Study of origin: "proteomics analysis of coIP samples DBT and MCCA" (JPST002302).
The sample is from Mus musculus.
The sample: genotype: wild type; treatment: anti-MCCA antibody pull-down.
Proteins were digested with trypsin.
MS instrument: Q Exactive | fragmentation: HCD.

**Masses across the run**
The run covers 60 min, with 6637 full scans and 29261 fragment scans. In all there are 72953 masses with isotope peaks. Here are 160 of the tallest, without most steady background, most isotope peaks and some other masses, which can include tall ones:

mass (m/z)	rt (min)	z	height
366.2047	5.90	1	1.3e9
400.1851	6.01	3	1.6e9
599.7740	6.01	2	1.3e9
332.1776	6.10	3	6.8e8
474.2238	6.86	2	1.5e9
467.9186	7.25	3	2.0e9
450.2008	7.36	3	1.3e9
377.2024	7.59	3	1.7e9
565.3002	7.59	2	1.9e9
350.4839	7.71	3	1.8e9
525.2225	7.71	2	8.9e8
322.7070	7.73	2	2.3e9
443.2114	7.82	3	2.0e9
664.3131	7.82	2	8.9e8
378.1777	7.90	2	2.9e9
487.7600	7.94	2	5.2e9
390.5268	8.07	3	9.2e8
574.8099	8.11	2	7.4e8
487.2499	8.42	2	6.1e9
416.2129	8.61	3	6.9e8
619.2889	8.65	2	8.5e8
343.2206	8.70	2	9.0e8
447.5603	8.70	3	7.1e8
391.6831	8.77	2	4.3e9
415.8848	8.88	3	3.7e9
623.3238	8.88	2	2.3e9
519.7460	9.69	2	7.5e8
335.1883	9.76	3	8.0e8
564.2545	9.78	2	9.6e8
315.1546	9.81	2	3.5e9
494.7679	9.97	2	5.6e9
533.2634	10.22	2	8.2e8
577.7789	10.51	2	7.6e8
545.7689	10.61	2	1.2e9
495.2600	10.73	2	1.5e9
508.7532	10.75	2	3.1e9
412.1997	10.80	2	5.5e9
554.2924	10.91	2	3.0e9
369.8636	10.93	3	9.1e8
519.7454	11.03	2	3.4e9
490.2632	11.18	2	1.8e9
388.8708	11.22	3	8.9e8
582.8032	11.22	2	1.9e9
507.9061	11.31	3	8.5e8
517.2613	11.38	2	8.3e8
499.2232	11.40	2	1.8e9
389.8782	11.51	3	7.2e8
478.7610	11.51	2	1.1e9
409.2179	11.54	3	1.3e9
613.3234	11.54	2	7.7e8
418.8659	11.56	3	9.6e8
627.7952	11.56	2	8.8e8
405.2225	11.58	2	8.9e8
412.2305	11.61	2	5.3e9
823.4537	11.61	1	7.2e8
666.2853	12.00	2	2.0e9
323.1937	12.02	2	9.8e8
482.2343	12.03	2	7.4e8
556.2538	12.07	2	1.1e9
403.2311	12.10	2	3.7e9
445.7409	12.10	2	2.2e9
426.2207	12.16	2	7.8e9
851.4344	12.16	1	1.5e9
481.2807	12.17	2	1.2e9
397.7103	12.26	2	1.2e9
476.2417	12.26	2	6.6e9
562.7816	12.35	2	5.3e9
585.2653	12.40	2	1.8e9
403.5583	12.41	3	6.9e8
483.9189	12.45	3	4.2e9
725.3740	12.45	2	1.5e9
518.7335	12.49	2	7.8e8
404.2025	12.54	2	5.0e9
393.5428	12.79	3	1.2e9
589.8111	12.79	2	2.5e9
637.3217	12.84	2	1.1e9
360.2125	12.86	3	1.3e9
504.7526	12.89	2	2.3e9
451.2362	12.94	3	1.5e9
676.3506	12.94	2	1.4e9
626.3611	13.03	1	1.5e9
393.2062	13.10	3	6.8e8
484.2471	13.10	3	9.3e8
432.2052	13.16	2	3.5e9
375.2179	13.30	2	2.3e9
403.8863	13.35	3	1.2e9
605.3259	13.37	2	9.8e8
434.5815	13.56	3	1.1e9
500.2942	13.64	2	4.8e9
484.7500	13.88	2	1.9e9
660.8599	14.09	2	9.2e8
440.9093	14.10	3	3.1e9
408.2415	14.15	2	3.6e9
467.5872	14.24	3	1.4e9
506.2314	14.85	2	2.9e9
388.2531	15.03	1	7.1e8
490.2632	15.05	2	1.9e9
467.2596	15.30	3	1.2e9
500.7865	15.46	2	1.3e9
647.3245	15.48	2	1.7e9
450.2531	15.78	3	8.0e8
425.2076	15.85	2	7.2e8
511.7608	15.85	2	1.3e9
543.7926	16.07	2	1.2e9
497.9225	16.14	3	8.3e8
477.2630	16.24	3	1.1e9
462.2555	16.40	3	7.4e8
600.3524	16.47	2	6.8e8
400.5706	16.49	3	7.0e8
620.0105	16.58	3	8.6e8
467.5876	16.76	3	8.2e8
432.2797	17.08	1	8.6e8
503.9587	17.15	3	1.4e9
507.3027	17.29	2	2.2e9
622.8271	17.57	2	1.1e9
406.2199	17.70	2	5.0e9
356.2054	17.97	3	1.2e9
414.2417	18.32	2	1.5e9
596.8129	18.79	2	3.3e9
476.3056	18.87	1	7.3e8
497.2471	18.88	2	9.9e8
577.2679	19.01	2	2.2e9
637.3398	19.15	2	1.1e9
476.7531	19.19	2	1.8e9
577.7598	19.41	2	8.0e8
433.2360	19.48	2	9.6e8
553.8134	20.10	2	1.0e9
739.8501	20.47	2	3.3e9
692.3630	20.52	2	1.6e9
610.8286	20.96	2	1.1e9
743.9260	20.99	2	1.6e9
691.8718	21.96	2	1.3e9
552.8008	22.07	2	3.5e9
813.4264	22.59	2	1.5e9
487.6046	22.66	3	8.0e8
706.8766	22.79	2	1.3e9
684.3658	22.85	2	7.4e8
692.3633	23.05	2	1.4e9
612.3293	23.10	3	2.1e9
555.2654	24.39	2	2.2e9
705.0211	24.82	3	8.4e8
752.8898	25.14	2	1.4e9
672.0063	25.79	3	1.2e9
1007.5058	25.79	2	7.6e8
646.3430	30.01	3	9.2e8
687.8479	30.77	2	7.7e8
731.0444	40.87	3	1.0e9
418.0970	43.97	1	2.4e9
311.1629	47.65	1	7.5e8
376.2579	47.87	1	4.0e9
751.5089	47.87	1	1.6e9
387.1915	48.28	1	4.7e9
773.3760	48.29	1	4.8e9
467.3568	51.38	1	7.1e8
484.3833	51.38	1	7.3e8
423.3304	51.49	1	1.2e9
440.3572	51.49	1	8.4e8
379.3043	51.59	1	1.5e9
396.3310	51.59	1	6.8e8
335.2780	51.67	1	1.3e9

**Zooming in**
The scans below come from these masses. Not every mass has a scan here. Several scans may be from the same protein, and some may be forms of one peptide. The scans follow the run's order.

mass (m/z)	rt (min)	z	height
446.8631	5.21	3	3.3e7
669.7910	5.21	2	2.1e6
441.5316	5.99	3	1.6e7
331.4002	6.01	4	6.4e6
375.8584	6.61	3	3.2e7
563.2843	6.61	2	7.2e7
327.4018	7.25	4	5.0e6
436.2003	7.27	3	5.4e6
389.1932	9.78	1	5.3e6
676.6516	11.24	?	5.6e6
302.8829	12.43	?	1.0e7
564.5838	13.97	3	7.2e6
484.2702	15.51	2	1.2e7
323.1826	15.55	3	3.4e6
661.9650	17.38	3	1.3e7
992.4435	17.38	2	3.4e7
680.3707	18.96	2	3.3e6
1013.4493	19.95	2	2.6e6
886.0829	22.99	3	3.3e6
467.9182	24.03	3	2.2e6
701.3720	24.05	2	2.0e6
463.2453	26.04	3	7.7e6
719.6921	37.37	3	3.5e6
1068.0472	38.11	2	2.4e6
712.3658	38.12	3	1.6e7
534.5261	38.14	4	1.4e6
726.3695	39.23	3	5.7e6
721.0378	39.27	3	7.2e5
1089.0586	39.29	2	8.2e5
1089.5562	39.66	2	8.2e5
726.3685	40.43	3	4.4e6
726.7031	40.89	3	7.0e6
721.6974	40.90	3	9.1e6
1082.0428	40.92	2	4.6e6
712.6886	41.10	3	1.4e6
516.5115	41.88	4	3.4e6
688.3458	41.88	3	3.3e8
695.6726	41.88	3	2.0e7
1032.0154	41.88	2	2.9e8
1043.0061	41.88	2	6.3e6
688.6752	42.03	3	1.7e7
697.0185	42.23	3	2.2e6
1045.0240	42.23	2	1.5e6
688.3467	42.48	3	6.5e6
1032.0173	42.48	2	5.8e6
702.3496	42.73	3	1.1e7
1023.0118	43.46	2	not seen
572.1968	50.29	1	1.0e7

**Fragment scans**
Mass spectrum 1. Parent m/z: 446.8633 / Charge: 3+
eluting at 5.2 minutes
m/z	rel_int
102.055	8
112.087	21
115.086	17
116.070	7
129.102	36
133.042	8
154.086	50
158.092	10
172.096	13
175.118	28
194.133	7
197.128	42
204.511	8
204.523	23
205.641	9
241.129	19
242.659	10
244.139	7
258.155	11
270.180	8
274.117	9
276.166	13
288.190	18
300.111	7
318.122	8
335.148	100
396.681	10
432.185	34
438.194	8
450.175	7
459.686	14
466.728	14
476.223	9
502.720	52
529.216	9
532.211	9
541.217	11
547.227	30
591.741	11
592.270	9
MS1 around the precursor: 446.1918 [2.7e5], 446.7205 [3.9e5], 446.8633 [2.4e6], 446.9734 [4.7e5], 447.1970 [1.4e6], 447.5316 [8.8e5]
Assignments: 175.118 = y1+, 335.148 = y2+, 450.175 = y3+, 547.227 = y4+, 274.117 = y4++, 432.185 = y6++, 541.217 = y7++, 258.155 = b2+, 476.223 = b3+, 396.681 = b5++, 502.720 = b7++, 158.092 = y1-NH3+, 318.122 = y2-NH3+, 529.216 = y4-H2O+, 532.211 = y7-H2O++, 241.129 = b2-NH3+, 112.087 = Imm-R-NH3, 133.042 = Imm-C(cam)
Rank 1: TRW[+31.9898]C[+57.0215]RPDC[+57.0215]R (90%)

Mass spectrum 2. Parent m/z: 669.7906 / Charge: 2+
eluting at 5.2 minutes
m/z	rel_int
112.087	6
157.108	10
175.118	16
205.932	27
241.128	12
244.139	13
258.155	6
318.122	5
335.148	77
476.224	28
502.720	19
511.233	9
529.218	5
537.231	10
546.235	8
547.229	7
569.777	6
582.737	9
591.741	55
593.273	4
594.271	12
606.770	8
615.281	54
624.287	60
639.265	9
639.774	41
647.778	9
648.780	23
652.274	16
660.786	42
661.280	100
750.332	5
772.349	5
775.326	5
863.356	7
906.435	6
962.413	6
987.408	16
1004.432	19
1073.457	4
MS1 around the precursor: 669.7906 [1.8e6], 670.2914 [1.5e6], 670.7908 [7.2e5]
The same neutral mass as scan 1, in a different charge state and at about the same time. Recurring here: scan 1's b2+, b3+, b7++, y1+, y2+ and y4+.
Assignments: 175.118 = y1+, 335.148 = y2+, 547.229 = y4+, 863.356 = y6+, 258.155 = b2+, 476.224 = b3+, 1004.432 = b7+, 502.720 = b7++, 582.737 = b8++, 157.108 = y1-H2O+, 318.122 = y2-NH3+, 529.218 = y4-H2O+, 241.128 = b2-NH3+, 775.326 = b5-NH3+, 987.408 = b7-NH3+, 660.786 = precursor-H2O++, 661.280 = precursor-NH3++, 112.087 = Imm-R-NH3
Rank 1: TRW[+31.9898]C[+57.0215]RPDC[+57.0215]R (90%)

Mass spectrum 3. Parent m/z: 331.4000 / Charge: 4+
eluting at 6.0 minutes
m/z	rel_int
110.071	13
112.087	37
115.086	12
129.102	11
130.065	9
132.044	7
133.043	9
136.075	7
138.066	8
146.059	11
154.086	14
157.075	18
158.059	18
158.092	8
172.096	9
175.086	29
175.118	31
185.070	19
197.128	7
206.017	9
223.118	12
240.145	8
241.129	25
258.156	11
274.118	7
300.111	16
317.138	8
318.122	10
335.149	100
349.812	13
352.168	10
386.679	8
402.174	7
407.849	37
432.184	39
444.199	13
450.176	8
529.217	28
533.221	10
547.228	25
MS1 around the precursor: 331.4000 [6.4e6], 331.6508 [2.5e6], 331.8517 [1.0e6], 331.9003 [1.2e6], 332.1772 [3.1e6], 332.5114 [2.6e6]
Relative to scan 2, this peptide measures about 16.00 Da lighter. Shared peaks include scan 2's b2+, y1+, y2+ and y4+.
Assignments: 175.118 = y1+, 335.149 = y2+, 450.176 = y3+, 547.228 = y4+, 274.118 = y4++, 352.168 = y5++, 432.184 = y6++, 533.221 = y7++, 407.849 = y8+++, 258.156 = b2+, 158.092 = y1-NH3+, 317.138 = y2-H2O+, 318.122 = y2-NH3+, 529.217 = y4-H2O+, 240.145 = b2-H2O+, 241.129 = b2-NH3+, 112.087 = Imm-R-NH3, 133.043 = Imm-C(cam)
Rank 1: TRW[+15.9949]C[+57.0215]RPDC[+57.0215]R (90%)

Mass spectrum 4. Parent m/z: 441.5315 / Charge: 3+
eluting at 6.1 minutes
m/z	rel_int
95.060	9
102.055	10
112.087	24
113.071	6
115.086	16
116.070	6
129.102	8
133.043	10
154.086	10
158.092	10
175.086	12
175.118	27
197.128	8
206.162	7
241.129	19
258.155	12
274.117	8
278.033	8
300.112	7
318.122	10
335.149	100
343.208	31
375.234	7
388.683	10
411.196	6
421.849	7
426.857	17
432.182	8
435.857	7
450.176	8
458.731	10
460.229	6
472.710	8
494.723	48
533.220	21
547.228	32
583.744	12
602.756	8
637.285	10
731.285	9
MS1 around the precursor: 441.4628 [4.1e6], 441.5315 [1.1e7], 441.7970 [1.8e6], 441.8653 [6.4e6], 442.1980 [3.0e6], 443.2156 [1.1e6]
The same neutral mass as scan 3, in a different charge state and at about the same time. The peaks in common include that scan's b2+, y1+, y2+, y3+, y4+, y4++, y6++ and y7++.
Assignments: 175.118 = y1+, 335.149 = y2+, 450.176 = y3+, 547.228 = y4+, 274.117 = y4++, 432.182 = y6++, 533.220 = y7++, 258.155 = b2+, 460.229 = b3+, 388.683 = b5++, 494.723 = b7++, 158.092 = y1-NH3+, 318.122 = y2-NH3+, 602.756 = y8-NH3++, 241.129 = b2-NH3+, 435.857 = precursor-NH3+++, 112.087 = Imm-R-NH3, 133.043 = Imm-C(cam)
Rank 1: TRW[+15.9949]C[+57.0215]RPDC[+57.0215]R (90%)

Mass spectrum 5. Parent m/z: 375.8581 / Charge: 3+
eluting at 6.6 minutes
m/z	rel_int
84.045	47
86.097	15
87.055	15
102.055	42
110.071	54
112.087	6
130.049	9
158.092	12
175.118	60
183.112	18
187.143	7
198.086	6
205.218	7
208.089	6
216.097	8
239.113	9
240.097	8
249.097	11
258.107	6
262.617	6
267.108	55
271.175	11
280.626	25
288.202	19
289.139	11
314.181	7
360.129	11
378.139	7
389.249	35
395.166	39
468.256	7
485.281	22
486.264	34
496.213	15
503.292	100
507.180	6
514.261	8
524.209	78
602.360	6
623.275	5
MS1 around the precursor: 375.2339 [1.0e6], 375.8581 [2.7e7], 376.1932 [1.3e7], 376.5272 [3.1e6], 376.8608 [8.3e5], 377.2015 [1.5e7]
Assignments: 175.118 = y1+, 288.202 = y2+, 389.249 = y3+, 503.292 = y4+, 602.360 = y5+, 267.108 = b2+, 395.166 = b3+, 198.086 = b3++, 524.209 = b4+, 623.275 = b5+, 158.092 = y1-NH3+, 271.175 = y2-NH3+, 485.281 = y4-H2O+, 486.264 = y4-NH3+, 249.097 = b2-H2O+, 378.139 = b3-NH3+, 507.180 = b4-NH3+, 239.113 = a2+, 496.213 = a4+, 216.097 = internal NT, 240.097 = internal EQ-H2O, 258.107 = internal EQ, 84.045 = Imm-E-H2O, 86.097 = Imm-L/I, 87.055 = Imm-N, 102.055 = Imm-E, 110.071 = Imm-H, 112.087 = Imm-R-NH3
Rank 1: HEQEVNTLR (99%)

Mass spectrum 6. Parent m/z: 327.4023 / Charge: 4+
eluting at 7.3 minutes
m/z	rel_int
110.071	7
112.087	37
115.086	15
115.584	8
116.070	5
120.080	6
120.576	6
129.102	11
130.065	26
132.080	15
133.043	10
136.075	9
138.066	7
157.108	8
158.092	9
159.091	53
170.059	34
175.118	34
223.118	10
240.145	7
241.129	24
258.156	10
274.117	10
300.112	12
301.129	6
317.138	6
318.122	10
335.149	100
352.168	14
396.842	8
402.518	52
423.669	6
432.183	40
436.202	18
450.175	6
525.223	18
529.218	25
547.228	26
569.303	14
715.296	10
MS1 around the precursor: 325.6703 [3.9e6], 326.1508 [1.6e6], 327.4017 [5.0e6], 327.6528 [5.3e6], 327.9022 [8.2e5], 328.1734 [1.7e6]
Against scan 3, the neutral mass is about 15.99 Da lighter. Shared peaks include that scan's b2+, y1+, y2+, y3+, y4+, y4++, y5++ and y6++. Shifted by that mass, divided by the ion's charge: that scan's y7++ to 525.223, y8+++ to 402.518.
Assignments: 175.118 = y1+, 335.149 = y2+, 450.175 = y3+, 547.228 = y4+, 274.117 = y4++, 352.168 = y5++, 432.183 = y6++, 525.223 = y7++, 402.518 = y8+++, 258.156 = b2+, 157.108 = y1-H2O+, 158.092 = y1-NH3+, 317.138 = y2-H2O+, 318.122 = y2-NH3+, 529.218 = y4-H2O+, 423.669 = y6-NH3++, 240.145 = b2-H2O+, 241.129 = b2-NH3+, 120.576 = b2-H2O++, 436.202 = precursor+++, 112.087 = Imm-R-NH3, 133.043 = Imm-C(cam), 159.091 = Imm-W
Rank 1: TRWC[+57.0215]RPDC[+57.0215]R (99%)

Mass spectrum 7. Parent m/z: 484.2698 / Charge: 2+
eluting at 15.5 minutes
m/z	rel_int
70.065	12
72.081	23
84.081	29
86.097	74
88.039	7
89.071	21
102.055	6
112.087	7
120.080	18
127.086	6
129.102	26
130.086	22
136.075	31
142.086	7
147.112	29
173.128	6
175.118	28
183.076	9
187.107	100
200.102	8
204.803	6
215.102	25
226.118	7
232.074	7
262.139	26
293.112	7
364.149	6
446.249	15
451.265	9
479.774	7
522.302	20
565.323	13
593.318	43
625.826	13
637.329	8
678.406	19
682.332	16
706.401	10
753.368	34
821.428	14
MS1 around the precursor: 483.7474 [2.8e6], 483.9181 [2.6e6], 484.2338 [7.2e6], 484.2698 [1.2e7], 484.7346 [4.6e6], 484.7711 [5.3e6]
Assignments: 147.112 = y1+, 262.139 = y2+, 446.249 = b4+, 593.318 = b5+, 706.401 = b6+, 821.428 = b7+, 129.102 = y1-H2O+, 130.086 = y1-NH3+, 565.323 = a5+, 678.406 = a6+, 84.081 = Imm-K-NH3, 86.097 = Imm-L/I, 88.039 = Imm-D, 112.087 = Imm-R-NH3, 120.080 = Imm-F
Rank 1: RFAAFIDK (95%)

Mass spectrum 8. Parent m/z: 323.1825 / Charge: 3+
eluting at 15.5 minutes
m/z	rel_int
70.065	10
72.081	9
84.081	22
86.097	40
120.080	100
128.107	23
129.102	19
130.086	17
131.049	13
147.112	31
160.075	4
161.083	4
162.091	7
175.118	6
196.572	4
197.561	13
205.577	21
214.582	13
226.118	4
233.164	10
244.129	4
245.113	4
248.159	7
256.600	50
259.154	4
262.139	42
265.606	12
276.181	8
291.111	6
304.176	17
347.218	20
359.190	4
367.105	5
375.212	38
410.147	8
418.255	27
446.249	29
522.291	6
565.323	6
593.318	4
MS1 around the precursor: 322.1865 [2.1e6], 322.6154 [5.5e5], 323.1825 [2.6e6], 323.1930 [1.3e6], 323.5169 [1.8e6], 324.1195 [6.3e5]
Same neutral mass as scan 7, in a different charge state and at about the same time. Recurring here: that scan's b4+, b5+, y1+ and y2+.
Assignments: 147.112 = y1+, 262.139 = y2+, 522.291 = y4+, 304.176 = b2+, 375.212 = b3+, 446.249 = b4+, 593.318 = b5+, 129.102 = y1-H2O+, 130.086 = y1-NH3+, 244.129 = y2-H2O+, 245.113 = y2-NH3+, 276.181 = a2+, 347.218 = a3+, 418.255 = a4+, 565.323 = a5+, 84.081 = Imm-K-NH3, 86.097 = Imm-L/I, 120.080 = Imm-F
Rank 1: RFAAFIDK (99%)

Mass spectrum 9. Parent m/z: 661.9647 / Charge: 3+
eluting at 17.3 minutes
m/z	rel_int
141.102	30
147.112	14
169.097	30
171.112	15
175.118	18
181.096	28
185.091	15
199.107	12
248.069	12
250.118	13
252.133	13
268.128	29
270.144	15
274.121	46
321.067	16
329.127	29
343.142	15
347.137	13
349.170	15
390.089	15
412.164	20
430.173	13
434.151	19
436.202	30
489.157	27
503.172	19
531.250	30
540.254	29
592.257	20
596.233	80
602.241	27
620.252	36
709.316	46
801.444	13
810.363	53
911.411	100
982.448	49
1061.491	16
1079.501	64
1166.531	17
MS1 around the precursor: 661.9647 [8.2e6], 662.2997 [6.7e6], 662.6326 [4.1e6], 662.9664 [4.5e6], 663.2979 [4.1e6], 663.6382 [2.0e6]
Assignments: 147.112 = y1+, 349.170 = y3+, 436.202 = y4+, 596.233 = y5+, 709.316 = y6+, 810.363 = y7+, 911.411 = y8+, 982.448 = y9+, 1079.501 = y10+, 540.254 = y10++, 1166.531 = y11+, 274.121 = b2+, 434.151 = b3+, 620.252 = b5+, 1061.491 = y10-H2O+, 531.250 = y10-H2O++, 503.172 = b4-H2O+, 602.241 = b5-H2O+, 592.257 = a5+, 141.102 = internal PA-CO, 169.097 = internal PA, 171.112 = internal PT-CO, 181.096 = internal PT-H2O, 185.091 = internal SP, 199.107 = internal PT, 248.069 = internal C[+57.0215]S, 252.133 = internal PAT-H2O, 270.144 = internal PAT, 321.067 = internal C[+57.0215]C[+57.0215], 329.127 = internal C[+57.0215]SV-H2O, 347.137 = internal C[+57.0215]SV
Rank 1: LC[+57.0215]C[+57.0215]SVPTSPATTIC[+57.0215]SSDK (99%)

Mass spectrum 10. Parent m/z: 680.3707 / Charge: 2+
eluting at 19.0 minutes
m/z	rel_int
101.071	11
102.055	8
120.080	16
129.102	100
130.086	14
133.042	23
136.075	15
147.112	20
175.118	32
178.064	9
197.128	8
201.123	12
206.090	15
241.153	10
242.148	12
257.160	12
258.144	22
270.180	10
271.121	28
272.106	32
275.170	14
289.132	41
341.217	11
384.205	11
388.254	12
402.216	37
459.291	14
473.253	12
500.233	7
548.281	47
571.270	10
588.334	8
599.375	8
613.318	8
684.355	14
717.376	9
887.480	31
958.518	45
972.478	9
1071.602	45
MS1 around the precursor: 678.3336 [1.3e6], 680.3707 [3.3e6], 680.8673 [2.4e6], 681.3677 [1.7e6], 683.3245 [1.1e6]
Assignments: 147.112 = y1+, 275.170 = y2+, 388.254 = y3+, 459.291 = y4+, 588.334 = y5+, 717.376 = y6+, 887.480 = y8+, 958.518 = y9+, 1071.602 = y10+, 289.132 = b2+, 402.216 = b3+, 473.253 = b4+, 972.478 = b9+, 129.102 = y1-H2O+, 130.086 = y1-NH3+, 257.160 = y2-H2O+, 258.144 = y2-NH3+, 271.121 = b2-H2O+, 272.106 = b2-NH3+, 384.205 = b3-H2O+, 133.042 = a1+, 242.148 = internal LQ, 101.071 = Imm-Q, 102.055 = Imm-E
Rank 1: C[+57.0215]KLAGLEEALQK (99%)

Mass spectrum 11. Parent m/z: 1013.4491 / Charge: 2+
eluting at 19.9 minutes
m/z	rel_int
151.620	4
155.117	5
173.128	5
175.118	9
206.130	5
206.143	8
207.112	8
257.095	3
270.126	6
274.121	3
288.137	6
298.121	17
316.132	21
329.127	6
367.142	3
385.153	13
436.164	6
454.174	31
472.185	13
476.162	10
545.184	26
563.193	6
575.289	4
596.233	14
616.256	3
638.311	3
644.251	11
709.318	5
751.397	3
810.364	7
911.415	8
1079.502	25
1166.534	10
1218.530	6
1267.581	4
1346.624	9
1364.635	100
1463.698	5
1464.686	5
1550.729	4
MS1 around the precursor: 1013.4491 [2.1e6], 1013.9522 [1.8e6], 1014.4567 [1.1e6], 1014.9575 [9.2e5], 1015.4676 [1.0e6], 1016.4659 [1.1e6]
Against scan 9, this peptide measures about 42.01 Da heavier. Recurring here: scan 9's y5+, y6+, y7+, y8+, y10+ and y11+. Shifted by that mass: that scan's b2+ to 316.132, b3+ to 476.162.
Assignments: 596.233 = y5+, 709.318 = y6+, 810.364 = y7+, 911.415 = y8+, 1079.502 = y10+, 1166.534 = y11+, 1267.581 = y12+, 1364.635 = y13+, 1463.698 = y14+, 1550.729 = y15+, 316.132 = b2+, 476.162 = b3+, 563.193 = b4+, 1346.624 = y13-H2O+, 298.121 = b2-H2O+, 545.184 = b4-H2O+, 644.251 = b5-H2O+, 288.137 = a2+, 274.121 = internal IC[+57.0215]
Rank 1: [+42.0106]-LC[+57.0215]C[+57.0215]SVPTSPATTIC[+57.0215]SSDK (85%)

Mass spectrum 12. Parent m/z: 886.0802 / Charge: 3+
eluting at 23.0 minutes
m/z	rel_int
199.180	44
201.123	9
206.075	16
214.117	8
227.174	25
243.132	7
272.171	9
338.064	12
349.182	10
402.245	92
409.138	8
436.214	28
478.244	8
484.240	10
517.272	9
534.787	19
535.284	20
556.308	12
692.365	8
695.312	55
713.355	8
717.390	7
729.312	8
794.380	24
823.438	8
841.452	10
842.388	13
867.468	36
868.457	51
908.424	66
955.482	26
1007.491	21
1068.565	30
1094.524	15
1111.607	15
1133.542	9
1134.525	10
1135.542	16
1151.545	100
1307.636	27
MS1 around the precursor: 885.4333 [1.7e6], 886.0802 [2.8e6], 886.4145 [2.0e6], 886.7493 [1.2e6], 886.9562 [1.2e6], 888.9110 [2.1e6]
Assignments: nothing assigned
Rank 1: unidentified

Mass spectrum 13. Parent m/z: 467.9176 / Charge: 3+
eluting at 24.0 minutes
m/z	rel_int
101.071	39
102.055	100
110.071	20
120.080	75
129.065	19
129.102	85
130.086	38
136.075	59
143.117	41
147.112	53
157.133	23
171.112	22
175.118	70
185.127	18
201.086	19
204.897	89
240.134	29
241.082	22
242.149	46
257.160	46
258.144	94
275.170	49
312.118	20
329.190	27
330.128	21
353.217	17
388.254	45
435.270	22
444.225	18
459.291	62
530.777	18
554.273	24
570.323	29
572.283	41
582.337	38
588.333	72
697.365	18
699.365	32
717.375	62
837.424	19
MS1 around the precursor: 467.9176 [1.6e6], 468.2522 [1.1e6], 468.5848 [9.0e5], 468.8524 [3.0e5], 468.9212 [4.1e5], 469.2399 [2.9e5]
Compared with scan 10, this peptide measures about 42.00 Da heavier. The peaks in common include scan 10's y1+, y2+, y3+, y4+, y5+ and y6+. Moved by the same mass: that scan's b3+ to 444.225.
Assignments: 147.112 = y1+, 275.170 = y2+, 388.254 = y3+, 459.291 = y4+, 588.333 = y5+, 717.375 = y6+, 444.225 = b3+, 572.283 = b5+, 129.102 = y1-H2O+, 130.086 = y1-NH3+, 257.160 = y2-H2O+, 258.144 = y2-NH3+, 570.323 = y5-H2O+, 699.365 = y6-H2O+, 554.273 = b5-H2O+, 242.149 = internal LAG, 312.118 = internal EEA-H2O, 330.128 = internal EEA, 101.071 = Imm-Q, 102.055 = Imm-E
Rank 1: [+42.0106]-C[+57.0215]KLAGLEEALQK (85%)

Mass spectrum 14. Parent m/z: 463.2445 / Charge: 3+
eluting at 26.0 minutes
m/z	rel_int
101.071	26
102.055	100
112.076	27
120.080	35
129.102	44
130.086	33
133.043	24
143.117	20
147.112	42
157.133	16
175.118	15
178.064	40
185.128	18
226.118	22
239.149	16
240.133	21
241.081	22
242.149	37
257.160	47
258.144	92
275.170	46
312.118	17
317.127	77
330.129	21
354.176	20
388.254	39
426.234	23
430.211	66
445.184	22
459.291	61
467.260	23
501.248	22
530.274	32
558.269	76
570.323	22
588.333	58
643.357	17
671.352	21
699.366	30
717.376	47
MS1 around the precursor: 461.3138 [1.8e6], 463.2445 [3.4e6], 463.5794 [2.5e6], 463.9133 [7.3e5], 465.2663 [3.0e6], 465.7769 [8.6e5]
Relative to scan 10, the neutral mass is about 27.98 Da heavier. The peaks in common include that scan's y1+, y2+, y3+, y4+, y5+ and y6+. Moved by the same mass: scan 10's b3+ to 430.211, b4+ to 501.248.
Assignments: 147.112 = y1+, 275.170 = y2+, 388.254 = y3+, 459.291 = y4+, 588.333 = y5+, 717.376 = y6+, 317.127 = b2+, 430.211 = b3+, 501.248 = b4+, 558.269 = b5+, 671.352 = b6+, 129.102 = y1-H2O+, 130.086 = y1-NH3+, 257.160 = y2-H2O+, 258.144 = y2-NH3+, 570.323 = y5-H2O+, 699.366 = y6-H2O+, 530.274 = a5+, 643.357 = a6+, 157.133 = internal LA-CO, 185.128 = internal LA, 242.149 = internal LQ, 312.118 = internal EEA-H2O, 330.129 = internal EEA, 101.071 = Imm-Q, 102.055 = Imm-E, 133.043 = Imm-C(cam)
Rank 1: [+27.9949]-C[+57.0215]KLAGLEEALQK (65%); else C[+57.0215]K[+27.9949]LAGLEEALQK (20%)
Localization is not certain.

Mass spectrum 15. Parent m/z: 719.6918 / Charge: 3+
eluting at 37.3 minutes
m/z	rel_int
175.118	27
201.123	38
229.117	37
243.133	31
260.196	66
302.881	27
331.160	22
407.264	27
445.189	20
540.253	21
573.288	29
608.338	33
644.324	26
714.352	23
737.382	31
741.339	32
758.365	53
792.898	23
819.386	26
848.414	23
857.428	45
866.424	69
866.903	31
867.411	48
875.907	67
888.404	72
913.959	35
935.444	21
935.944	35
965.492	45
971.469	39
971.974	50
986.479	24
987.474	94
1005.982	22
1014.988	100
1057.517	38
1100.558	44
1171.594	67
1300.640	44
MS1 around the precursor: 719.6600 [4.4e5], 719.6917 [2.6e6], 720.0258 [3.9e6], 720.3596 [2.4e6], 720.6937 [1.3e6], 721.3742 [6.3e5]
Assignments: 260.196 = y2+, 407.264 = y3+, 608.338 = y5+, 737.382 = y6+, 888.404 = y7+, 987.474 = y8+, 1100.558 = y9+, 1171.594 = y10+, 1300.640 = y11+, 792.898 = y14++, 913.959 = y16++, 971.469 = y17++, 1014.988 = y18++, 331.160 = b3+, 573.288 = b5+, 644.324 = b6+, 758.365 = b7+, 857.428 = b8+, 986.479 = b9+, 1057.517 = b10+, 875.907 = b16++, 1005.982 = b18++, 848.414 = y15-H2O++, 741.339 = b7-NH3+, 866.903 = b16-H2O++, 201.123 = internal DL-CO, 229.117 = internal DL, 243.133 = internal LE, 445.189 = internal SDLE, 867.411 = b16-H2O++ M+1, 971.974 = y17++ M+1
Rank 1: KSDLEANVEALVEESNFLK, carrying a sodium ion in place of a proton (+21.982 Da) at an undetermined site (90%)

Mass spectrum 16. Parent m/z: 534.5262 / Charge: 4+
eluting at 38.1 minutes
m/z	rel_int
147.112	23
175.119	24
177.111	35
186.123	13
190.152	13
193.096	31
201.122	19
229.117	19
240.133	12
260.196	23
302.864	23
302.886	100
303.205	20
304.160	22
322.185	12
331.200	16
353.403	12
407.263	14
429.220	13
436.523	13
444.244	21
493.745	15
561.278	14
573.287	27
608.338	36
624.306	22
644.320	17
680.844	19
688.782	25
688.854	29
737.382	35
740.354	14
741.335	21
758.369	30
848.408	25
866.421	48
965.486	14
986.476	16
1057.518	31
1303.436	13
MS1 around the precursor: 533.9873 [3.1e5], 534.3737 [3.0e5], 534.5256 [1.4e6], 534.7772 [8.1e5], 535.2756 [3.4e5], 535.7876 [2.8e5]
Relative to scan 15, this peptide measures about 21.98 Da lighter. The peaks in common include that scan's b6+, b7+, b9+, b10+, y2+, y3+, y5+ and y6+. Moved by the same mass: scan 15's y7+ to 866.421, y8+ to 965.486.
Assignments: 147.112 = y1+, 260.196 = y2+, 407.263 = y3+, 608.338 = y5+, 737.382 = y6+, 866.421 = y7+, 965.486 = y8+, 444.244 = b4+, 573.287 = b5+, 644.320 = b6+, 758.369 = b7+, 429.220 = b8++, 986.476 = b9+, 493.745 = b9++, 1057.518 = b10+, 848.408 = y7-H2O+, 680.844 = y12-NH3++, 740.354 = b7-H2O+, 741.335 = b7-NH3+, 201.122 = internal DL-CO, 229.117 = internal DL
Rank 1: KSDLEANVEALVEESNFLK (99%)

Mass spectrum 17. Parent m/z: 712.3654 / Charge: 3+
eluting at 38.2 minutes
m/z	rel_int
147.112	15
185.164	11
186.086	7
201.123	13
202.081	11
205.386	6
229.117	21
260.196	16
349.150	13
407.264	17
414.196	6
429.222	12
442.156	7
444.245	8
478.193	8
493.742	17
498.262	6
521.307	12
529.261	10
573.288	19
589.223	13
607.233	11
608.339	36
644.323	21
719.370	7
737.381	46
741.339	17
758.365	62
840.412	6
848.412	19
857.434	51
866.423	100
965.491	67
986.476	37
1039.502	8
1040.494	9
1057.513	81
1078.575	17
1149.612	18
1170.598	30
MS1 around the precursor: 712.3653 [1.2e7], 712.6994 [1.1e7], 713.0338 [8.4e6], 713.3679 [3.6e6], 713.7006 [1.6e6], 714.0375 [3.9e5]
The same neutral mass as scan 16, at another charge and at about the same time. The peaks in common include that scan's b10+, y1+, y2+, y3+, y5+, y6+, y7+ and y8+.
Assignments: 147.112 = y1+, 260.196 = y2+, 407.264 = y3+, 521.307 = y4+, 608.339 = y5+, 737.381 = y6+, 866.423 = y7+, 965.491 = y8+, 1078.575 = y9+, 1149.612 = y10+, 444.245 = b4+, 573.288 = b5+, 644.323 = b6+, 758.365 = b7+, 857.434 = b8+, 429.222 = b8++, 986.476 = b9+, 493.742 = b9++, 1057.513 = b10+, 529.261 = b10++, 1170.598 = b11+, 719.370 = y6-H2O+, 848.412 = y7-H2O+, 741.339 = b7-NH3+, 840.412 = b8-NH3+, 1039.502 = b10-H2O+, 1040.494 = b10-NH3+, 186.086 = internal AN, 201.123 = internal DL-CO, 202.081 = internal SN, 229.117 = internal DL, 349.150 = internal SNF, 414.196 = internal EANV, 478.193 = internal ESNF
Rank 1: KSDLEANVEALVEESNFLK (99%)

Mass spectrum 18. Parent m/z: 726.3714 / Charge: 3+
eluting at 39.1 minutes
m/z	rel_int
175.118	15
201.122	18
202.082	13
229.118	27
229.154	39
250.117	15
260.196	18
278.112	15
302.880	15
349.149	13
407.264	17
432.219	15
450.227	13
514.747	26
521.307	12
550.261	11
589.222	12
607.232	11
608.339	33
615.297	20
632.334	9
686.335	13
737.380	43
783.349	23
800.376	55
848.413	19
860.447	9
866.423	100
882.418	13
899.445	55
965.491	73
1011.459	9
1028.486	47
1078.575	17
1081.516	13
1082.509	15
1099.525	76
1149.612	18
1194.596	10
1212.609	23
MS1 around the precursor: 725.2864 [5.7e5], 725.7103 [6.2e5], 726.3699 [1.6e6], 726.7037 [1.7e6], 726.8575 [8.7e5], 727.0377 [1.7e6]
Compared with scan 16, this peptide measures about 42.02 Da heavier. Recurring here: scan 16's y2+, y3+, y5+, y6+, y7+ and y8+. Shifted by that mass, divided by the ion's charge: scan 16's b5+ to 615.297, b6+ to 686.335, b7+ to 800.376, b8++ to 450.227, b9+ to 1028.486.
Assignments: 260.196 = y2+, 407.264 = y3+, 521.307 = y4+, 608.339 = y5+, 737.380 = y6+, 866.423 = y7+, 965.491 = y8+, 1078.575 = y9+, 1149.612 = y10+, 615.297 = b5+, 686.335 = b6+, 800.376 = b7+, 899.445 = b8+, 450.227 = b8++, 1028.486 = b9+, 514.747 = b9++, 1099.525 = b10+, 550.261 = b10++, 1212.609 = b11+, 848.413 = y7-H2O+, 783.349 = b7-NH3+, 882.418 = b8-NH3+, 1011.459 = b9-NH3+, 1081.516 = b10-H2O+, 1194.596 = b11-H2O+, 201.122 = internal DL-CO, 202.082 = internal SN, 229.118 = internal DL, 349.149 = internal SNF
Rank 1: [+42.0106]-KSDLEANVEALVEESNFLK (80%)

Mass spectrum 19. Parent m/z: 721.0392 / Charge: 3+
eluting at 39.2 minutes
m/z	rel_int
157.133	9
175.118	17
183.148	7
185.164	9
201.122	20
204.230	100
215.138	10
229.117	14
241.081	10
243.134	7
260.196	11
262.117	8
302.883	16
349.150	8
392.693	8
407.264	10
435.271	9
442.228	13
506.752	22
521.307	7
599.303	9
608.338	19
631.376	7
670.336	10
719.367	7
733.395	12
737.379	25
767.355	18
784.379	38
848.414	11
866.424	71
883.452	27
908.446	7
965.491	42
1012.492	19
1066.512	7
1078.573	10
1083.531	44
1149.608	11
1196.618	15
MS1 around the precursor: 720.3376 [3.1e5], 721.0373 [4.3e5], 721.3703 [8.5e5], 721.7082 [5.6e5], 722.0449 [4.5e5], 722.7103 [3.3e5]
Against scan 16, the neutral mass is about 26.02 Da heavier. Recurring here: scan 16's y2+, y3+, y5+, y6+, y7+ and y8+. Moved by the same mass, divided by the ion's charge: that scan's b5+ to 599.303, b6+ to 670.336, b7+ to 784.379, b8++ to 442.228, b9+ to 1012.492.
Assignments: 260.196 = y2+, 407.264 = y3+, 521.307 = y4+, 608.338 = y5+, 737.379 = y6+, 866.424 = y7+, 965.491 = y8+, 1078.573 = y9+, 1149.608 = y10+, 599.303 = b5+, 670.336 = b6+, 784.379 = b7+, 392.693 = b7++, 883.452 = b8+, 442.228 = b8++, 1012.492 = b9+, 506.752 = b9++, 1083.531 = b10+, 1196.618 = b11+, 719.367 = y6-H2O+, 848.414 = y7-H2O+, 767.355 = b7-NH3+, 1066.512 = b10-NH3+, 201.122 = internal DL-CO, 215.138 = internal LE-CO, 229.117 = internal DL, 243.134 = internal LE, 262.117 = internal NF, 349.150 = internal SNF
Rank 1: [+26.0157]-KSDLEANVEALVEESNFLK (80%)

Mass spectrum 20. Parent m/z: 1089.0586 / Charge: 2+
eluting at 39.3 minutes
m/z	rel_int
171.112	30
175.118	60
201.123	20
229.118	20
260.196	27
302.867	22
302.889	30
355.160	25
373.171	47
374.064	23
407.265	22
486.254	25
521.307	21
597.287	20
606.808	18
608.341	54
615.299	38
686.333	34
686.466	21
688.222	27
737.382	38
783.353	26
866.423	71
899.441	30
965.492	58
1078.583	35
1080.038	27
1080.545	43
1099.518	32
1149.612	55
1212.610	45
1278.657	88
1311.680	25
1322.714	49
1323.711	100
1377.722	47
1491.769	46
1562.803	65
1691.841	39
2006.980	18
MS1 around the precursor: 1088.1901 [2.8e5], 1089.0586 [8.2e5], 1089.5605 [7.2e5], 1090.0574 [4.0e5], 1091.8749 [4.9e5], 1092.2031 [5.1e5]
Against scan 16, this peptide measures about 42.03 Da heavier. Recurring here: that scan's y2+, y3+, y5+, y6+, y7+ and y8+. Shifted by that mass: scan 16's b5+ to 615.299, b6+ to 686.333.
Assignments: 260.196 = y2+, 407.265 = y3+, 521.307 = y4+, 608.341 = y5+, 737.382 = y6+, 866.423 = y7+, 965.492 = y8+, 1078.583 = y9+, 1149.612 = y10+, 1278.657 = y11+, 1377.722 = y12+, 1491.769 = y13+, 1562.803 = y14+, 1691.841 = y15+, 2006.980 = y18+, 171.112 = b1+, 373.171 = b3+, 486.254 = b4+, 615.299 = b5+, 686.333 = b6+, 899.441 = b8+, 1099.518 = b10+, 1212.610 = b11+, 606.808 = b11++, 1311.680 = b12+, 355.160 = b3-H2O+, 597.287 = b5-H2O+, 783.353 = b7-NH3+, 1080.038 = precursor-H2O++, 1080.545 = precursor-NH3++, 201.123 = internal DL-CO, 229.118 = internal DL
Rank 1: [+42.0106]-KSDLEANVEALVEESNFLK (90%)

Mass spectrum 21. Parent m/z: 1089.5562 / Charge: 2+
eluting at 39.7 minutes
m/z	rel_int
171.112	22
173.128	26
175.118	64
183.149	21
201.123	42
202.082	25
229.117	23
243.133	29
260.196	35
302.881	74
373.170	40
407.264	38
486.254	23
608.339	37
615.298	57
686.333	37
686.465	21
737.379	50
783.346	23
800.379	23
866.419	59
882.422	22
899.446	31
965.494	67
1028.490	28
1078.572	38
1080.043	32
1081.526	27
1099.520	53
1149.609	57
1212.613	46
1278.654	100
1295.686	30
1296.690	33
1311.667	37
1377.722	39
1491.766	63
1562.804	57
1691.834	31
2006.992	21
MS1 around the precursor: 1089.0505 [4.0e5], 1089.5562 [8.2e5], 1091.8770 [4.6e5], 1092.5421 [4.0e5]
Relative to scan 16, the neutral mass is about 43.02 Da heavier. The peaks in common include scan 16's y2+, y3+, y5+, y6+, y7+ and y8+.
Assignments: 260.196 = y2+, 407.264 = y3+, 608.339 = y5+, 737.379 = y6+, 866.419 = y7+, 965.494 = y8+, 1078.572 = y9+, 1149.609 = y10+, 1278.654 = y11+, 1377.722 = y12+, 1491.766 = y13+, 1562.804 = y14+, 1691.834 = y15+, 2006.992 = y18+, 882.422 = b8-H2O+, 201.123 = internal DL-CO, 202.082 = internal SN, 229.117 = internal DL, 243.133 = internal LE
Rank 1: [+43.0058]-KSDLEANVEALVEESNFLK (90%)

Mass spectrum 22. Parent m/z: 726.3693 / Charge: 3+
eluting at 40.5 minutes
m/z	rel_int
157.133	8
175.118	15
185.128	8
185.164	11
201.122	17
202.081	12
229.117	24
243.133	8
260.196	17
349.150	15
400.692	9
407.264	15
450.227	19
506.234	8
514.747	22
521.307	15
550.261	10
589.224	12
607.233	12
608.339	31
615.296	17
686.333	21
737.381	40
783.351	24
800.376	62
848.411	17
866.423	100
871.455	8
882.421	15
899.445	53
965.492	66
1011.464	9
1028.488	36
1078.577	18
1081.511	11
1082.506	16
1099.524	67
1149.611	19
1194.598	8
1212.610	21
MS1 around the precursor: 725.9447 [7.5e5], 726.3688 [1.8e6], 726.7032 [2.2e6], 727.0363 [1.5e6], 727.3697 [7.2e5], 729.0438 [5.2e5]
The same neutral mass as scan 20, in a different charge state. Shared peaks include that scan's y3+, y4+, y5+, y6+, y7+, y8+, y9+ and y10+.
Assignments: 260.196 = y2+, 407.264 = y3+, 521.307 = y4+, 608.339 = y5+, 737.381 = y6+, 866.423 = y7+, 965.492 = y8+, 1078.577 = y9+, 1149.611 = y10+, 615.296 = b5+, 686.333 = b6+, 800.376 = b7+, 400.692 = b7++, 899.445 = b8+, 450.227 = b8++, 1028.488 = b9+, 514.747 = b9++, 1099.524 = b10+, 550.261 = b10++, 1212.610 = b11+, 848.411 = y7-H2O+, 783.351 = b7-NH3+, 882.421 = b8-NH3+, 1011.464 = b9-NH3+, 506.234 = b9-NH3++, 1081.511 = b10-H2O+, 1082.506 = b10-NH3+, 1194.598 = b11-H2O+, 871.455 = a8+, 157.133 = internal AL-CO, 185.128 = internal AL, 201.122 = internal DL-CO, 202.081 = internal SN, 229.117 = internal DL, 243.133 = internal LE, 349.150 = internal SNF
Rank 1: [+42.0106]-KSDLEANVEALVEESNFLK (85%)

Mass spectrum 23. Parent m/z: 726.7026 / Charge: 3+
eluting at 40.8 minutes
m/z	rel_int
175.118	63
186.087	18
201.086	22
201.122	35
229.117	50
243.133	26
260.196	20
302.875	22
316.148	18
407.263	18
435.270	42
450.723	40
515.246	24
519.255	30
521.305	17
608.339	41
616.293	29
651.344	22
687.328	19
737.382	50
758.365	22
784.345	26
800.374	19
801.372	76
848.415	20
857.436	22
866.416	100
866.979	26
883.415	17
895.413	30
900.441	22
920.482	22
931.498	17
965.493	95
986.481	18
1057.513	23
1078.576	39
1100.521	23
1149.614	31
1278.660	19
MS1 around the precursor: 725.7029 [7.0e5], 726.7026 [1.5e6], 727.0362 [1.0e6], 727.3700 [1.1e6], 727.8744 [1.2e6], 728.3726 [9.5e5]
The same neutral mass as scan 21, in a different charge state. Recurring here: that scan's y3+, y5+, y6+, y7+, y8+, y9+, y10+ and y11+.
Assignments: 260.196 = y2+, 407.263 = y3+, 521.305 = y4+, 608.339 = y5+, 737.382 = y6+, 866.416 = y7+, 965.493 = y8+, 1078.576 = y9+, 1149.614 = y10+, 1278.660 = y11+, 616.293 = b5+, 687.328 = b6+, 801.372 = b7+, 900.441 = b8+, 450.723 = b8++, 515.246 = b9++, 1100.521 = b10+, 848.415 = y7-H2O+, 784.345 = b7-NH3+, 883.415 = b8-NH3+, 186.087 = internal AN, 201.086 = internal EA, 201.122 = internal DL-CO, 229.117 = internal DL, 243.133 = internal LE, 316.148 = internal SDL
Rank 1: [+43.0058]-KSDLEANVEALVEESNFLK (85%)

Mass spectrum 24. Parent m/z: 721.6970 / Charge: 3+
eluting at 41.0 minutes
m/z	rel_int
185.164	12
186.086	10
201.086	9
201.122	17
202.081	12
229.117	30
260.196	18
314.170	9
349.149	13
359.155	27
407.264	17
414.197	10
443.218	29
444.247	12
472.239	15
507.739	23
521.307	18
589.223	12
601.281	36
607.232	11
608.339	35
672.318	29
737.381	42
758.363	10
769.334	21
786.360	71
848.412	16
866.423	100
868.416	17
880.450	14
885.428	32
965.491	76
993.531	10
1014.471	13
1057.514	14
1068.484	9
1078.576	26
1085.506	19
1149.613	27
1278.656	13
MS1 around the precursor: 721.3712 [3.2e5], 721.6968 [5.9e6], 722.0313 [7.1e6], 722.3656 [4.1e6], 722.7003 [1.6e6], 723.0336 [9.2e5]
Relative to scan 16, the neutral mass is about 27.99 Da heavier. Shared peaks include scan 16's y2+, y3+, y5+, y6+, y7+ and y8+. Moved by the same mass, divided by the ion's charge: that scan's b4+ to 472.239, b5+ to 601.281, b6+ to 672.318, b7+ to 786.360, b8++ to 443.218.
Assignments: 260.196 = y2+, 407.264 = y3+, 521.307 = y4+, 608.339 = y5+, 737.381 = y6+, 866.423 = y7+, 965.491 = y8+, 1078.576 = y9+, 1149.613 = y10+, 1278.656 = y11+, 359.155 = b3+, 472.239 = b4+, 601.281 = b5+, 672.318 = b6+, 786.360 = b7+, 885.428 = b8+, 443.218 = b8++, 1014.471 = b9+, 507.739 = b9++, 1085.506 = b10+, 848.412 = y7-H2O+, 769.334 = b7-NH3+, 1068.484 = b10-NH3+, 444.247 = a4+, 758.363 = a7+, 1057.514 = a10+, 186.086 = internal AN, 201.086 = internal EA, 201.122 = internal DL-CO, 202.081 = internal SN, 229.117 = internal DL, 314.170 = internal LEA, 349.149 = internal SNF, 414.197 = internal EANV
Rank 1: [+27.9949]-KSDLEANVEALVEESNFLK (85%)

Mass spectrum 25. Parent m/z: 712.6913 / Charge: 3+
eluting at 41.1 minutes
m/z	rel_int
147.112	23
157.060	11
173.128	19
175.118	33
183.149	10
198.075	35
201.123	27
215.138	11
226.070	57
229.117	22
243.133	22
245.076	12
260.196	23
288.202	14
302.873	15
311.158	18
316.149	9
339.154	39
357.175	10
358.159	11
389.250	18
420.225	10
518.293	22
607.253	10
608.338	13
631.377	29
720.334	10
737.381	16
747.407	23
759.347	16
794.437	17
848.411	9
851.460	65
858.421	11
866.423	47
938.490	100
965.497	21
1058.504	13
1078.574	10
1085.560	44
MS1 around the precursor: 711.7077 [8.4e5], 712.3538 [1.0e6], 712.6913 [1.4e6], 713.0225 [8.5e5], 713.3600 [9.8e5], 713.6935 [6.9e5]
Compared with scan 16, this peptide measures about 0.98 Da heavier. Recurring here: that scan's y1+, y2+, y5+, y6+, y7+ and y8+. Moved by the same mass: that scan's b7+ to 759.347, b10+ to 1058.504.
Assignments: 147.112 = y1+, 260.196 = y2+, 608.338 = y5+, 737.381 = y6+, 866.423 = y7+, 965.497 = y8+, 1078.574 = y9+, 759.347 = b7+, 858.421 = b8+, 1058.504 = b10+, 848.411 = y7-H2O+, 316.149 = internal SDL, 358.159 = internal DLE
Rank 1: KSDLEAN[+0.9840]VEALVEESNFLK (85%)

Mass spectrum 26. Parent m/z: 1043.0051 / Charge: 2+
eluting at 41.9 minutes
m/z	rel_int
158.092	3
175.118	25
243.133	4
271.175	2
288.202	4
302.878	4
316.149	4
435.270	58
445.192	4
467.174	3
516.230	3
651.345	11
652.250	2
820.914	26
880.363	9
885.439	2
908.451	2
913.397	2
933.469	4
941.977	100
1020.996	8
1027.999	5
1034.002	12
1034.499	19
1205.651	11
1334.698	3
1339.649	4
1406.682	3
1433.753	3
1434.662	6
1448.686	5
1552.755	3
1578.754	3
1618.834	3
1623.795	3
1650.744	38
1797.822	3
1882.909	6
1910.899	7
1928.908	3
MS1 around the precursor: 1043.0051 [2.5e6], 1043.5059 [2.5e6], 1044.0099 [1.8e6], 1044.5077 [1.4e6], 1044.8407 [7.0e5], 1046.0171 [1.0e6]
Assignments: 175.118 = y1+, 288.202 = y2+, 435.270 = y3+, 651.345 = y5+, 908.451 = y7+, 1205.651 = y10+, 1334.698 = y11+, 1433.753 = y12+, 1618.834 = y14+, 885.439 = y15++, 941.977 = y16++, 316.149 = b3+, 467.174 = b4+, 652.250 = b6+, 880.363 = b8+, 1434.662 = b13+, 1650.744 = b15+, 1797.822 = b16+, 1910.899 = b17+, 158.092 = y1-NH3+, 271.175 = y2-NH3+, 933.469 = y16-NH3++, 1406.682 = a13+, 1882.909 = a17+, 1034.002 = precursor-H2O++, 1034.499 = precursor-NH3++
Rank 1: SDLEANVEALIQETDFLR with a sodium ion in place of a proton (+21.982 Da); the site is not settled (90%)

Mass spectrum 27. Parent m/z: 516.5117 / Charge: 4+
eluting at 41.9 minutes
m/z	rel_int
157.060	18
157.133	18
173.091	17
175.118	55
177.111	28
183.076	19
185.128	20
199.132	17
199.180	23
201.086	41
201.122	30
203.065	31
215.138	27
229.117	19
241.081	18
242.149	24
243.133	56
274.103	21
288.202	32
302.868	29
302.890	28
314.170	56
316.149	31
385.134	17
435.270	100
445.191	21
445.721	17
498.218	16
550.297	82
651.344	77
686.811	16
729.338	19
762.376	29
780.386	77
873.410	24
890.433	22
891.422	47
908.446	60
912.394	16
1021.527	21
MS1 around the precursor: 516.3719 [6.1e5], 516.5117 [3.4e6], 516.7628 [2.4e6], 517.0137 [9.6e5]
Compared with scan 26, this peptide measures about 21.98 Da lighter. Shared peaks include that scan's b3+, y1+, y2+, y3+, y5+ and y7+. Moved by the same mass: scan 26's b4+ to 445.191.
Assignments: 175.118 = y1+, 288.202 = y2+, 435.270 = y3+, 550.297 = y4+, 651.344 = y5+, 780.386 = y6+, 908.446 = y7+, 1021.527 = y8+, 203.065 = b2+, 316.149 = b3+, 445.191 = b4+, 729.338 = b7+, 762.376 = y6-H2O+, 890.433 = y7-H2O+, 891.422 = y7-NH3+, 445.721 = y7-H2O++, 498.218 = b5-H2O+, 912.394 = b9-NH3+, 157.133 = internal AL-CO, 173.091 = internal EA-CO, 183.076 = internal EA-H2O, 185.128 = internal AL, 201.086 = internal EA, 201.122 = internal DL-CO, 215.138 = internal LE-CO, 229.117 = internal DL, 242.149 = internal IQ, 243.133 = internal LE, 314.170 = internal LEA
Rank 1: SDLEANVEALIQETDFLR (99%)

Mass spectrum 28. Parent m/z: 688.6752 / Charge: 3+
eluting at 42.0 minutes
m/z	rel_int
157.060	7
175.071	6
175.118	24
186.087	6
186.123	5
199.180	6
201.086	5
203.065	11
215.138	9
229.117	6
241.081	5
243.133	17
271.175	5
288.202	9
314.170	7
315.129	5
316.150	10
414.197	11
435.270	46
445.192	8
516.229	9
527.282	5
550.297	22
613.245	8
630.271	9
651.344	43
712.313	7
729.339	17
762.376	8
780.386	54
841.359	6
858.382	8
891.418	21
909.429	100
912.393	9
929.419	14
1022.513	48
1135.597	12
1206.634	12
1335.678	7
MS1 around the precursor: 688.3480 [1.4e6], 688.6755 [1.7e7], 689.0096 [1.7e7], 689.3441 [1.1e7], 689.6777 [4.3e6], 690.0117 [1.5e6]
Relative to scan 27, the neutral mass is about 0.99 Da heavier. The peaks in common include that scan's b4+, b7+, y1+, y2+, y3+, y4+, y5+ and y6+. Shifted by that mass: that scan's y7+ to 909.429, y8+ to 1022.513.
Assignments: 175.118 = y1+, 288.202 = y2+, 435.270 = y3+, 550.297 = y4+, 651.344 = y5+, 780.386 = y6+, 909.429 = y7+, 1022.513 = y8+, 1135.597 = y9+, 1206.634 = y10+, 1335.678 = y11+, 203.065 = b2+, 316.150 = b3+, 445.192 = b4+, 516.229 = b5+, 630.271 = b6+, 729.339 = b7+, 858.382 = b8+, 929.419 = b9+, 271.175 = y2-NH3+, 762.376 = y6-H2O+, 891.418 = y7-H2O+, 613.245 = b6-NH3+, 712.313 = b7-NH3+, 841.359 = b8-NH3+, 912.393 = b9-NH3+, 175.071 = a2+, 186.087 = internal AN, 201.086 = internal EA, 215.138 = internal LE-CO, 229.117 = internal DL, 243.133 = internal LE, 314.170 = internal LEA, 315.129 = internal EAN, 414.197 = internal EANV
Rank 1: SDLEANVEALIQ[+0.9840]ETDFLR (99%)

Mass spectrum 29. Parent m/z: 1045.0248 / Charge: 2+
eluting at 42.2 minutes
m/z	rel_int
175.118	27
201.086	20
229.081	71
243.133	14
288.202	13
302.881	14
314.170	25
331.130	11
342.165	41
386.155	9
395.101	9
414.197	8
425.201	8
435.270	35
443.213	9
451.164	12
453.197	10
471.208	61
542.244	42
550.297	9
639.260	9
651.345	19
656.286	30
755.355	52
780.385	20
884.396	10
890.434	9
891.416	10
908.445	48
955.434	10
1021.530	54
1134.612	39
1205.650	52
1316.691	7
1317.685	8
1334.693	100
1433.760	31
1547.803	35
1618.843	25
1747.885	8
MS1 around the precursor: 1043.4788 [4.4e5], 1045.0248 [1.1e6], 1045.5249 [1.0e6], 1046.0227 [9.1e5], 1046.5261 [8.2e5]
Compared with scan 27, the neutral mass is about 26.02 Da heavier. The peaks in common include that scan's y1+, y2+, y3+, y4+, y5+, y6+, y7+ and y8+. Moved by the same mass: scan 27's b2+ to 229.081, b3+ to 342.165, b4+ to 471.208, b7+ to 755.355.
Assignments: 175.118 = y1+, 288.202 = y2+, 435.270 = y3+, 550.297 = y4+, 651.345 = y5+, 780.385 = y6+, 908.445 = y7+, 1021.530 = y8+, 1134.612 = y9+, 1205.650 = y10+, 1334.693 = y11+, 1433.760 = y12+, 1547.803 = y13+, 1618.843 = y14+, 1747.885 = y15+, 229.081 = b2+, 342.165 = b3+, 471.208 = b4+, 542.244 = b5+, 656.286 = b6+, 755.355 = b7+, 884.396 = b8+, 955.434 = b9+, 890.434 = y7-H2O+, 891.416 = y7-NH3+, 1316.691 = y11-H2O+, 453.197 = b4-H2O+, 639.260 = b6-NH3+, 201.086 = a2+, 314.170 = a3+, 443.213 = a4+, 243.133 = internal LE, 414.197 = internal EANV, 1317.685 = y11-H2O+ M+1
Rank 1: [+26.0157]-SDLEANVEALIQETDFLR (85%)

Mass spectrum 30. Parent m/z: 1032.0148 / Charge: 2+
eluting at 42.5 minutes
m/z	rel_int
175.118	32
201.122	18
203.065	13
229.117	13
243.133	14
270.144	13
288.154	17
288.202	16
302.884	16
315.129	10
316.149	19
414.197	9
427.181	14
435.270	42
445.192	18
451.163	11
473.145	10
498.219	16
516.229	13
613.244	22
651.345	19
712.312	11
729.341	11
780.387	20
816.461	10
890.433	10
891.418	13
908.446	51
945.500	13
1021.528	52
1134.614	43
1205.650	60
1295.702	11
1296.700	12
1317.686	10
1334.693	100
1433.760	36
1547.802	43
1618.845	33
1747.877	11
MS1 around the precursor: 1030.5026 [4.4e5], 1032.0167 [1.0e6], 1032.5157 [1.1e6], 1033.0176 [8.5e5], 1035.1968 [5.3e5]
The same neutral mass as scan 27, in a different charge state. Recurring here: that scan's b7+, y1+, y2+, y3+, y5+, y6+, y7+ and y8+.
Assignments: 175.118 = y1+, 288.202 = y2+, 435.270 = y3+, 651.345 = y5+, 780.387 = y6+, 908.446 = y7+, 1021.528 = y8+, 1134.614 = y9+, 1205.650 = y10+, 1334.693 = y11+, 1433.760 = y12+, 1547.802 = y13+, 1618.845 = y14+, 1747.877 = y15+, 203.065 = b2+, 316.149 = b3+, 445.192 = b4+, 516.229 = b5+, 729.341 = b7+, 890.433 = y7-H2O+, 891.418 = y7-NH3+, 427.181 = b4-H2O+, 498.219 = b5-H2O+, 613.244 = b6-NH3+, 712.312 = b7-NH3+, 288.154 = a3+, 201.122 = internal DL-CO, 229.117 = internal DL, 243.133 = internal LE, 315.129 = internal EAN, 414.197 = internal EANV
Rank 1: SDLEANVEALIQETDFLR (99%)

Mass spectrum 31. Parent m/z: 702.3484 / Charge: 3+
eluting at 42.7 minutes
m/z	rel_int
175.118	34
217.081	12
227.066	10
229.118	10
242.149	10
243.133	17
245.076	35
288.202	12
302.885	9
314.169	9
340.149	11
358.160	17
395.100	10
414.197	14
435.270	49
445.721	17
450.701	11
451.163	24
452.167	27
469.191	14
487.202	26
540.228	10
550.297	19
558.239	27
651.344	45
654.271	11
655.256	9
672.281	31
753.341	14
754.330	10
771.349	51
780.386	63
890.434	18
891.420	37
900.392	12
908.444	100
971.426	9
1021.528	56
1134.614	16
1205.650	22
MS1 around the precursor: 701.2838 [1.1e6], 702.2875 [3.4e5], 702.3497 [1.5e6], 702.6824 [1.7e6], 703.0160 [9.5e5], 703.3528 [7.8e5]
Against scan 27, this peptide measures about 42.01 Da heavier. Recurring here: scan 27's y1+, y2+, y3+, y4+, y5+, y6+, y7+ and y8+. Shifted by that mass: scan 27's b2+ to 245.076, b3+ to 358.160, b4+ to 487.202, b7+ to 771.349.
Assignments: 175.118 = y1+, 288.202 = y2+, 435.270 = y3+, 550.297 = y4+, 651.344 = y5+, 780.386 = y6+, 908.444 = y7+, 1021.528 = y8+, 1134.614 = y9+, 1205.650 = y10+, 245.076 = b2+, 358.160 = b3+, 487.202 = b4+, 558.239 = b5+, 672.281 = b6+, 771.349 = b7+, 900.392 = b8+, 971.426 = b9+, 890.434 = y7-H2O+, 891.420 = y7-NH3+, 445.721 = y7-H2O++, 227.066 = b2-H2O+, 340.149 = b3-H2O+, 469.191 = b4-H2O+, 540.228 = b5-H2O+, 654.271 = b6-H2O+, 655.256 = b6-NH3+, 753.341 = b7-H2O+, 754.330 = b7-NH3+, 217.081 = a2+, 229.118 = internal DL, 242.149 = internal IQ, 243.133 = internal LE, 314.169 = internal LEA, 414.197 = internal EANV
Rank 1: [+42.0106]-SDLEANVEALIQETDFLR (75%)

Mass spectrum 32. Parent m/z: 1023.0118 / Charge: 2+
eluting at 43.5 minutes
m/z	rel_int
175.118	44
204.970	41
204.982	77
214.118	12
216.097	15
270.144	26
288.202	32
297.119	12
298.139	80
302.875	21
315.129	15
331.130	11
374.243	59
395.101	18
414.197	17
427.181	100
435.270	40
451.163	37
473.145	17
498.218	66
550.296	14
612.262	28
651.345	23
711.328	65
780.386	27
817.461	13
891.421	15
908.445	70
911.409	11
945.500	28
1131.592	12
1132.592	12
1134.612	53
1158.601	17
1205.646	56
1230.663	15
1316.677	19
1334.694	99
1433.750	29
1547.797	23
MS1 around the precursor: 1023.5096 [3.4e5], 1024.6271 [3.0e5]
Assignments: 175.118 = y1+, 288.202 = y2+, 435.270 = y3+, 550.296 = y4+, 651.345 = y5+, 780.386 = y6+, 908.445 = y7+, 1134.612 = y9+, 1205.646 = y10+, 1334.694 = y11+, 1433.750 = y12+, 1547.797 = y13+, 298.139 = b3+, 427.181 = b4+, 498.218 = b5+, 612.262 = b6+, 711.328 = b7+, 911.409 = b9+, 891.421 = y7-NH3+, 1316.677 = y11-H2O+, 270.144 = a3+, 214.118 = internal NV, 297.119 = internal EAN-H2O, 315.129 = internal EAN, 414.197 = internal EANV
Rank 1: SD[-18.0106]LEANVEALIQETDFLR (50%); else S[-18.0106]DLEANVEALIQETDFLR (35%); else SDLE[-18.0106]ANVEALIQETDFLR (5%)
Localization is not certain.

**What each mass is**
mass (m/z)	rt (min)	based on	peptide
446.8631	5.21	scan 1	TRW[+31.9898]C[+57.0215]RPDC[+57.0215]R
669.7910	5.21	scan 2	TRW[+31.9898]C[+57.0215]RPDC[+57.0215]R
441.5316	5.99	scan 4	TRW[+15.9949]C[+57.0215]RPDC[+57.0215]R
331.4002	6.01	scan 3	TRW[+15.9949]C[+57.0215]RPDC[+57.0215]R
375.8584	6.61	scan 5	HEQEVNTLR
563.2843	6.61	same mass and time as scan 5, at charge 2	HEQEVNTLR
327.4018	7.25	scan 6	TRWC[+57.0215]RPDC[+57.0215]R
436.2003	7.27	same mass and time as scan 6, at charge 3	TRWC[+57.0215]RPDC[+57.0215]R
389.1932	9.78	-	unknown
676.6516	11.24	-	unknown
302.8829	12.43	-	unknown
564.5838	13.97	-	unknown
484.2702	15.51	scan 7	RFAAFIDK
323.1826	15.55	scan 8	RFAAFIDK
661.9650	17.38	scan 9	LC[+57.0215]C[+57.0215]SVPTSPATTIC[+57.0215]SSDK
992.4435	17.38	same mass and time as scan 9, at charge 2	LC[+57.0215]C[+57.0215]SVPTSPATTIC[+57.0215]SSDK
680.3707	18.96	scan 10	C[+57.0215]KLAGLEEALQK
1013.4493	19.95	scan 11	[+42.0106]-LC[+57.0215]C[+57.0215]SVPTSPATTIC[+57.0215]SSDK
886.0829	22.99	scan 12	unknown
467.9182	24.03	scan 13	[+42.0106]-C[+57.0215]KLAGLEEALQK
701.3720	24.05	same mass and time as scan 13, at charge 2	[+42.0106]-C[+57.0215]KLAGLEEALQK
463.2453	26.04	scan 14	[+27.9949]-C[+57.0215]KLAGLEEALQK (site uncertain)
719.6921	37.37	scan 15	KSDLEANVEALVEESNFLK with a sodium ion in place of a proton (+21.982 Da) (unlocalised)
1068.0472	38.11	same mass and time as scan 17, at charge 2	KSDLEANVEALVEESNFLK
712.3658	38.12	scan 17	KSDLEANVEALVEESNFLK
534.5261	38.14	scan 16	KSDLEANVEALVEESNFLK
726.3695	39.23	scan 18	[+42.0106]-KSDLEANVEALVEESNFLK (uncertain)
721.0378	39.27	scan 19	[+26.0157]-KSDLEANVEALVEESNFLK (uncertain)
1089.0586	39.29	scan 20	[+42.0106]-KSDLEANVEALVEESNFLK
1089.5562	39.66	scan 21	[+43.0058]-KSDLEANVEALVEESNFLK
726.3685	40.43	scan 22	[+42.0106]-KSDLEANVEALVEESNFLK
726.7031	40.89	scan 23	[+43.0058]-KSDLEANVEALVEESNFLK
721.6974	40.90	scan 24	[+27.9949]-KSDLEANVEALVEESNFLK
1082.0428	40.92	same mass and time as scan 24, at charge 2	[+27.9949]-KSDLEANVEALVEESNFLK
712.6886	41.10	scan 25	KSDLEAN[+0.9840]VEALVEESNFLK
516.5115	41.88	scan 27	SDLEANVEALIQETDFLR
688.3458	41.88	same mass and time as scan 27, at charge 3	SDLEANVEALIQETDFLR
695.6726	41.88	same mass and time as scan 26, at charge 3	SDLEANVEALIQETDFLR with a sodium ion in place of a proton (+21.982 Da); the site is not settled
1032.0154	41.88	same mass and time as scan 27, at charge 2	SDLEANVEALIQETDFLR
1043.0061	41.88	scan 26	SDLEANVEALIQETDFLR with a sodium ion in place of a proton (+21.982 Da) (unlocalised)
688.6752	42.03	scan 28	SDLEANVEALIQ[+0.9840]ETDFLR
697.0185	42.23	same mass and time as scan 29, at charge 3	[+26.0157]-SDLEANVEALIQETDFLR
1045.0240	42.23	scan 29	[+26.0157]-SDLEANVEALIQETDFLR
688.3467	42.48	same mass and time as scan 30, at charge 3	SDLEANVEALIQETDFLR
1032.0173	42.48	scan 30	SDLEANVEALIQETDFLR
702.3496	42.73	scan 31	[+42.0106]-SDLEANVEALIQETDFLR (uncertain)
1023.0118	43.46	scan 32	SD[-18.0106]LEANVEALIQETDFLR (site uncertain)
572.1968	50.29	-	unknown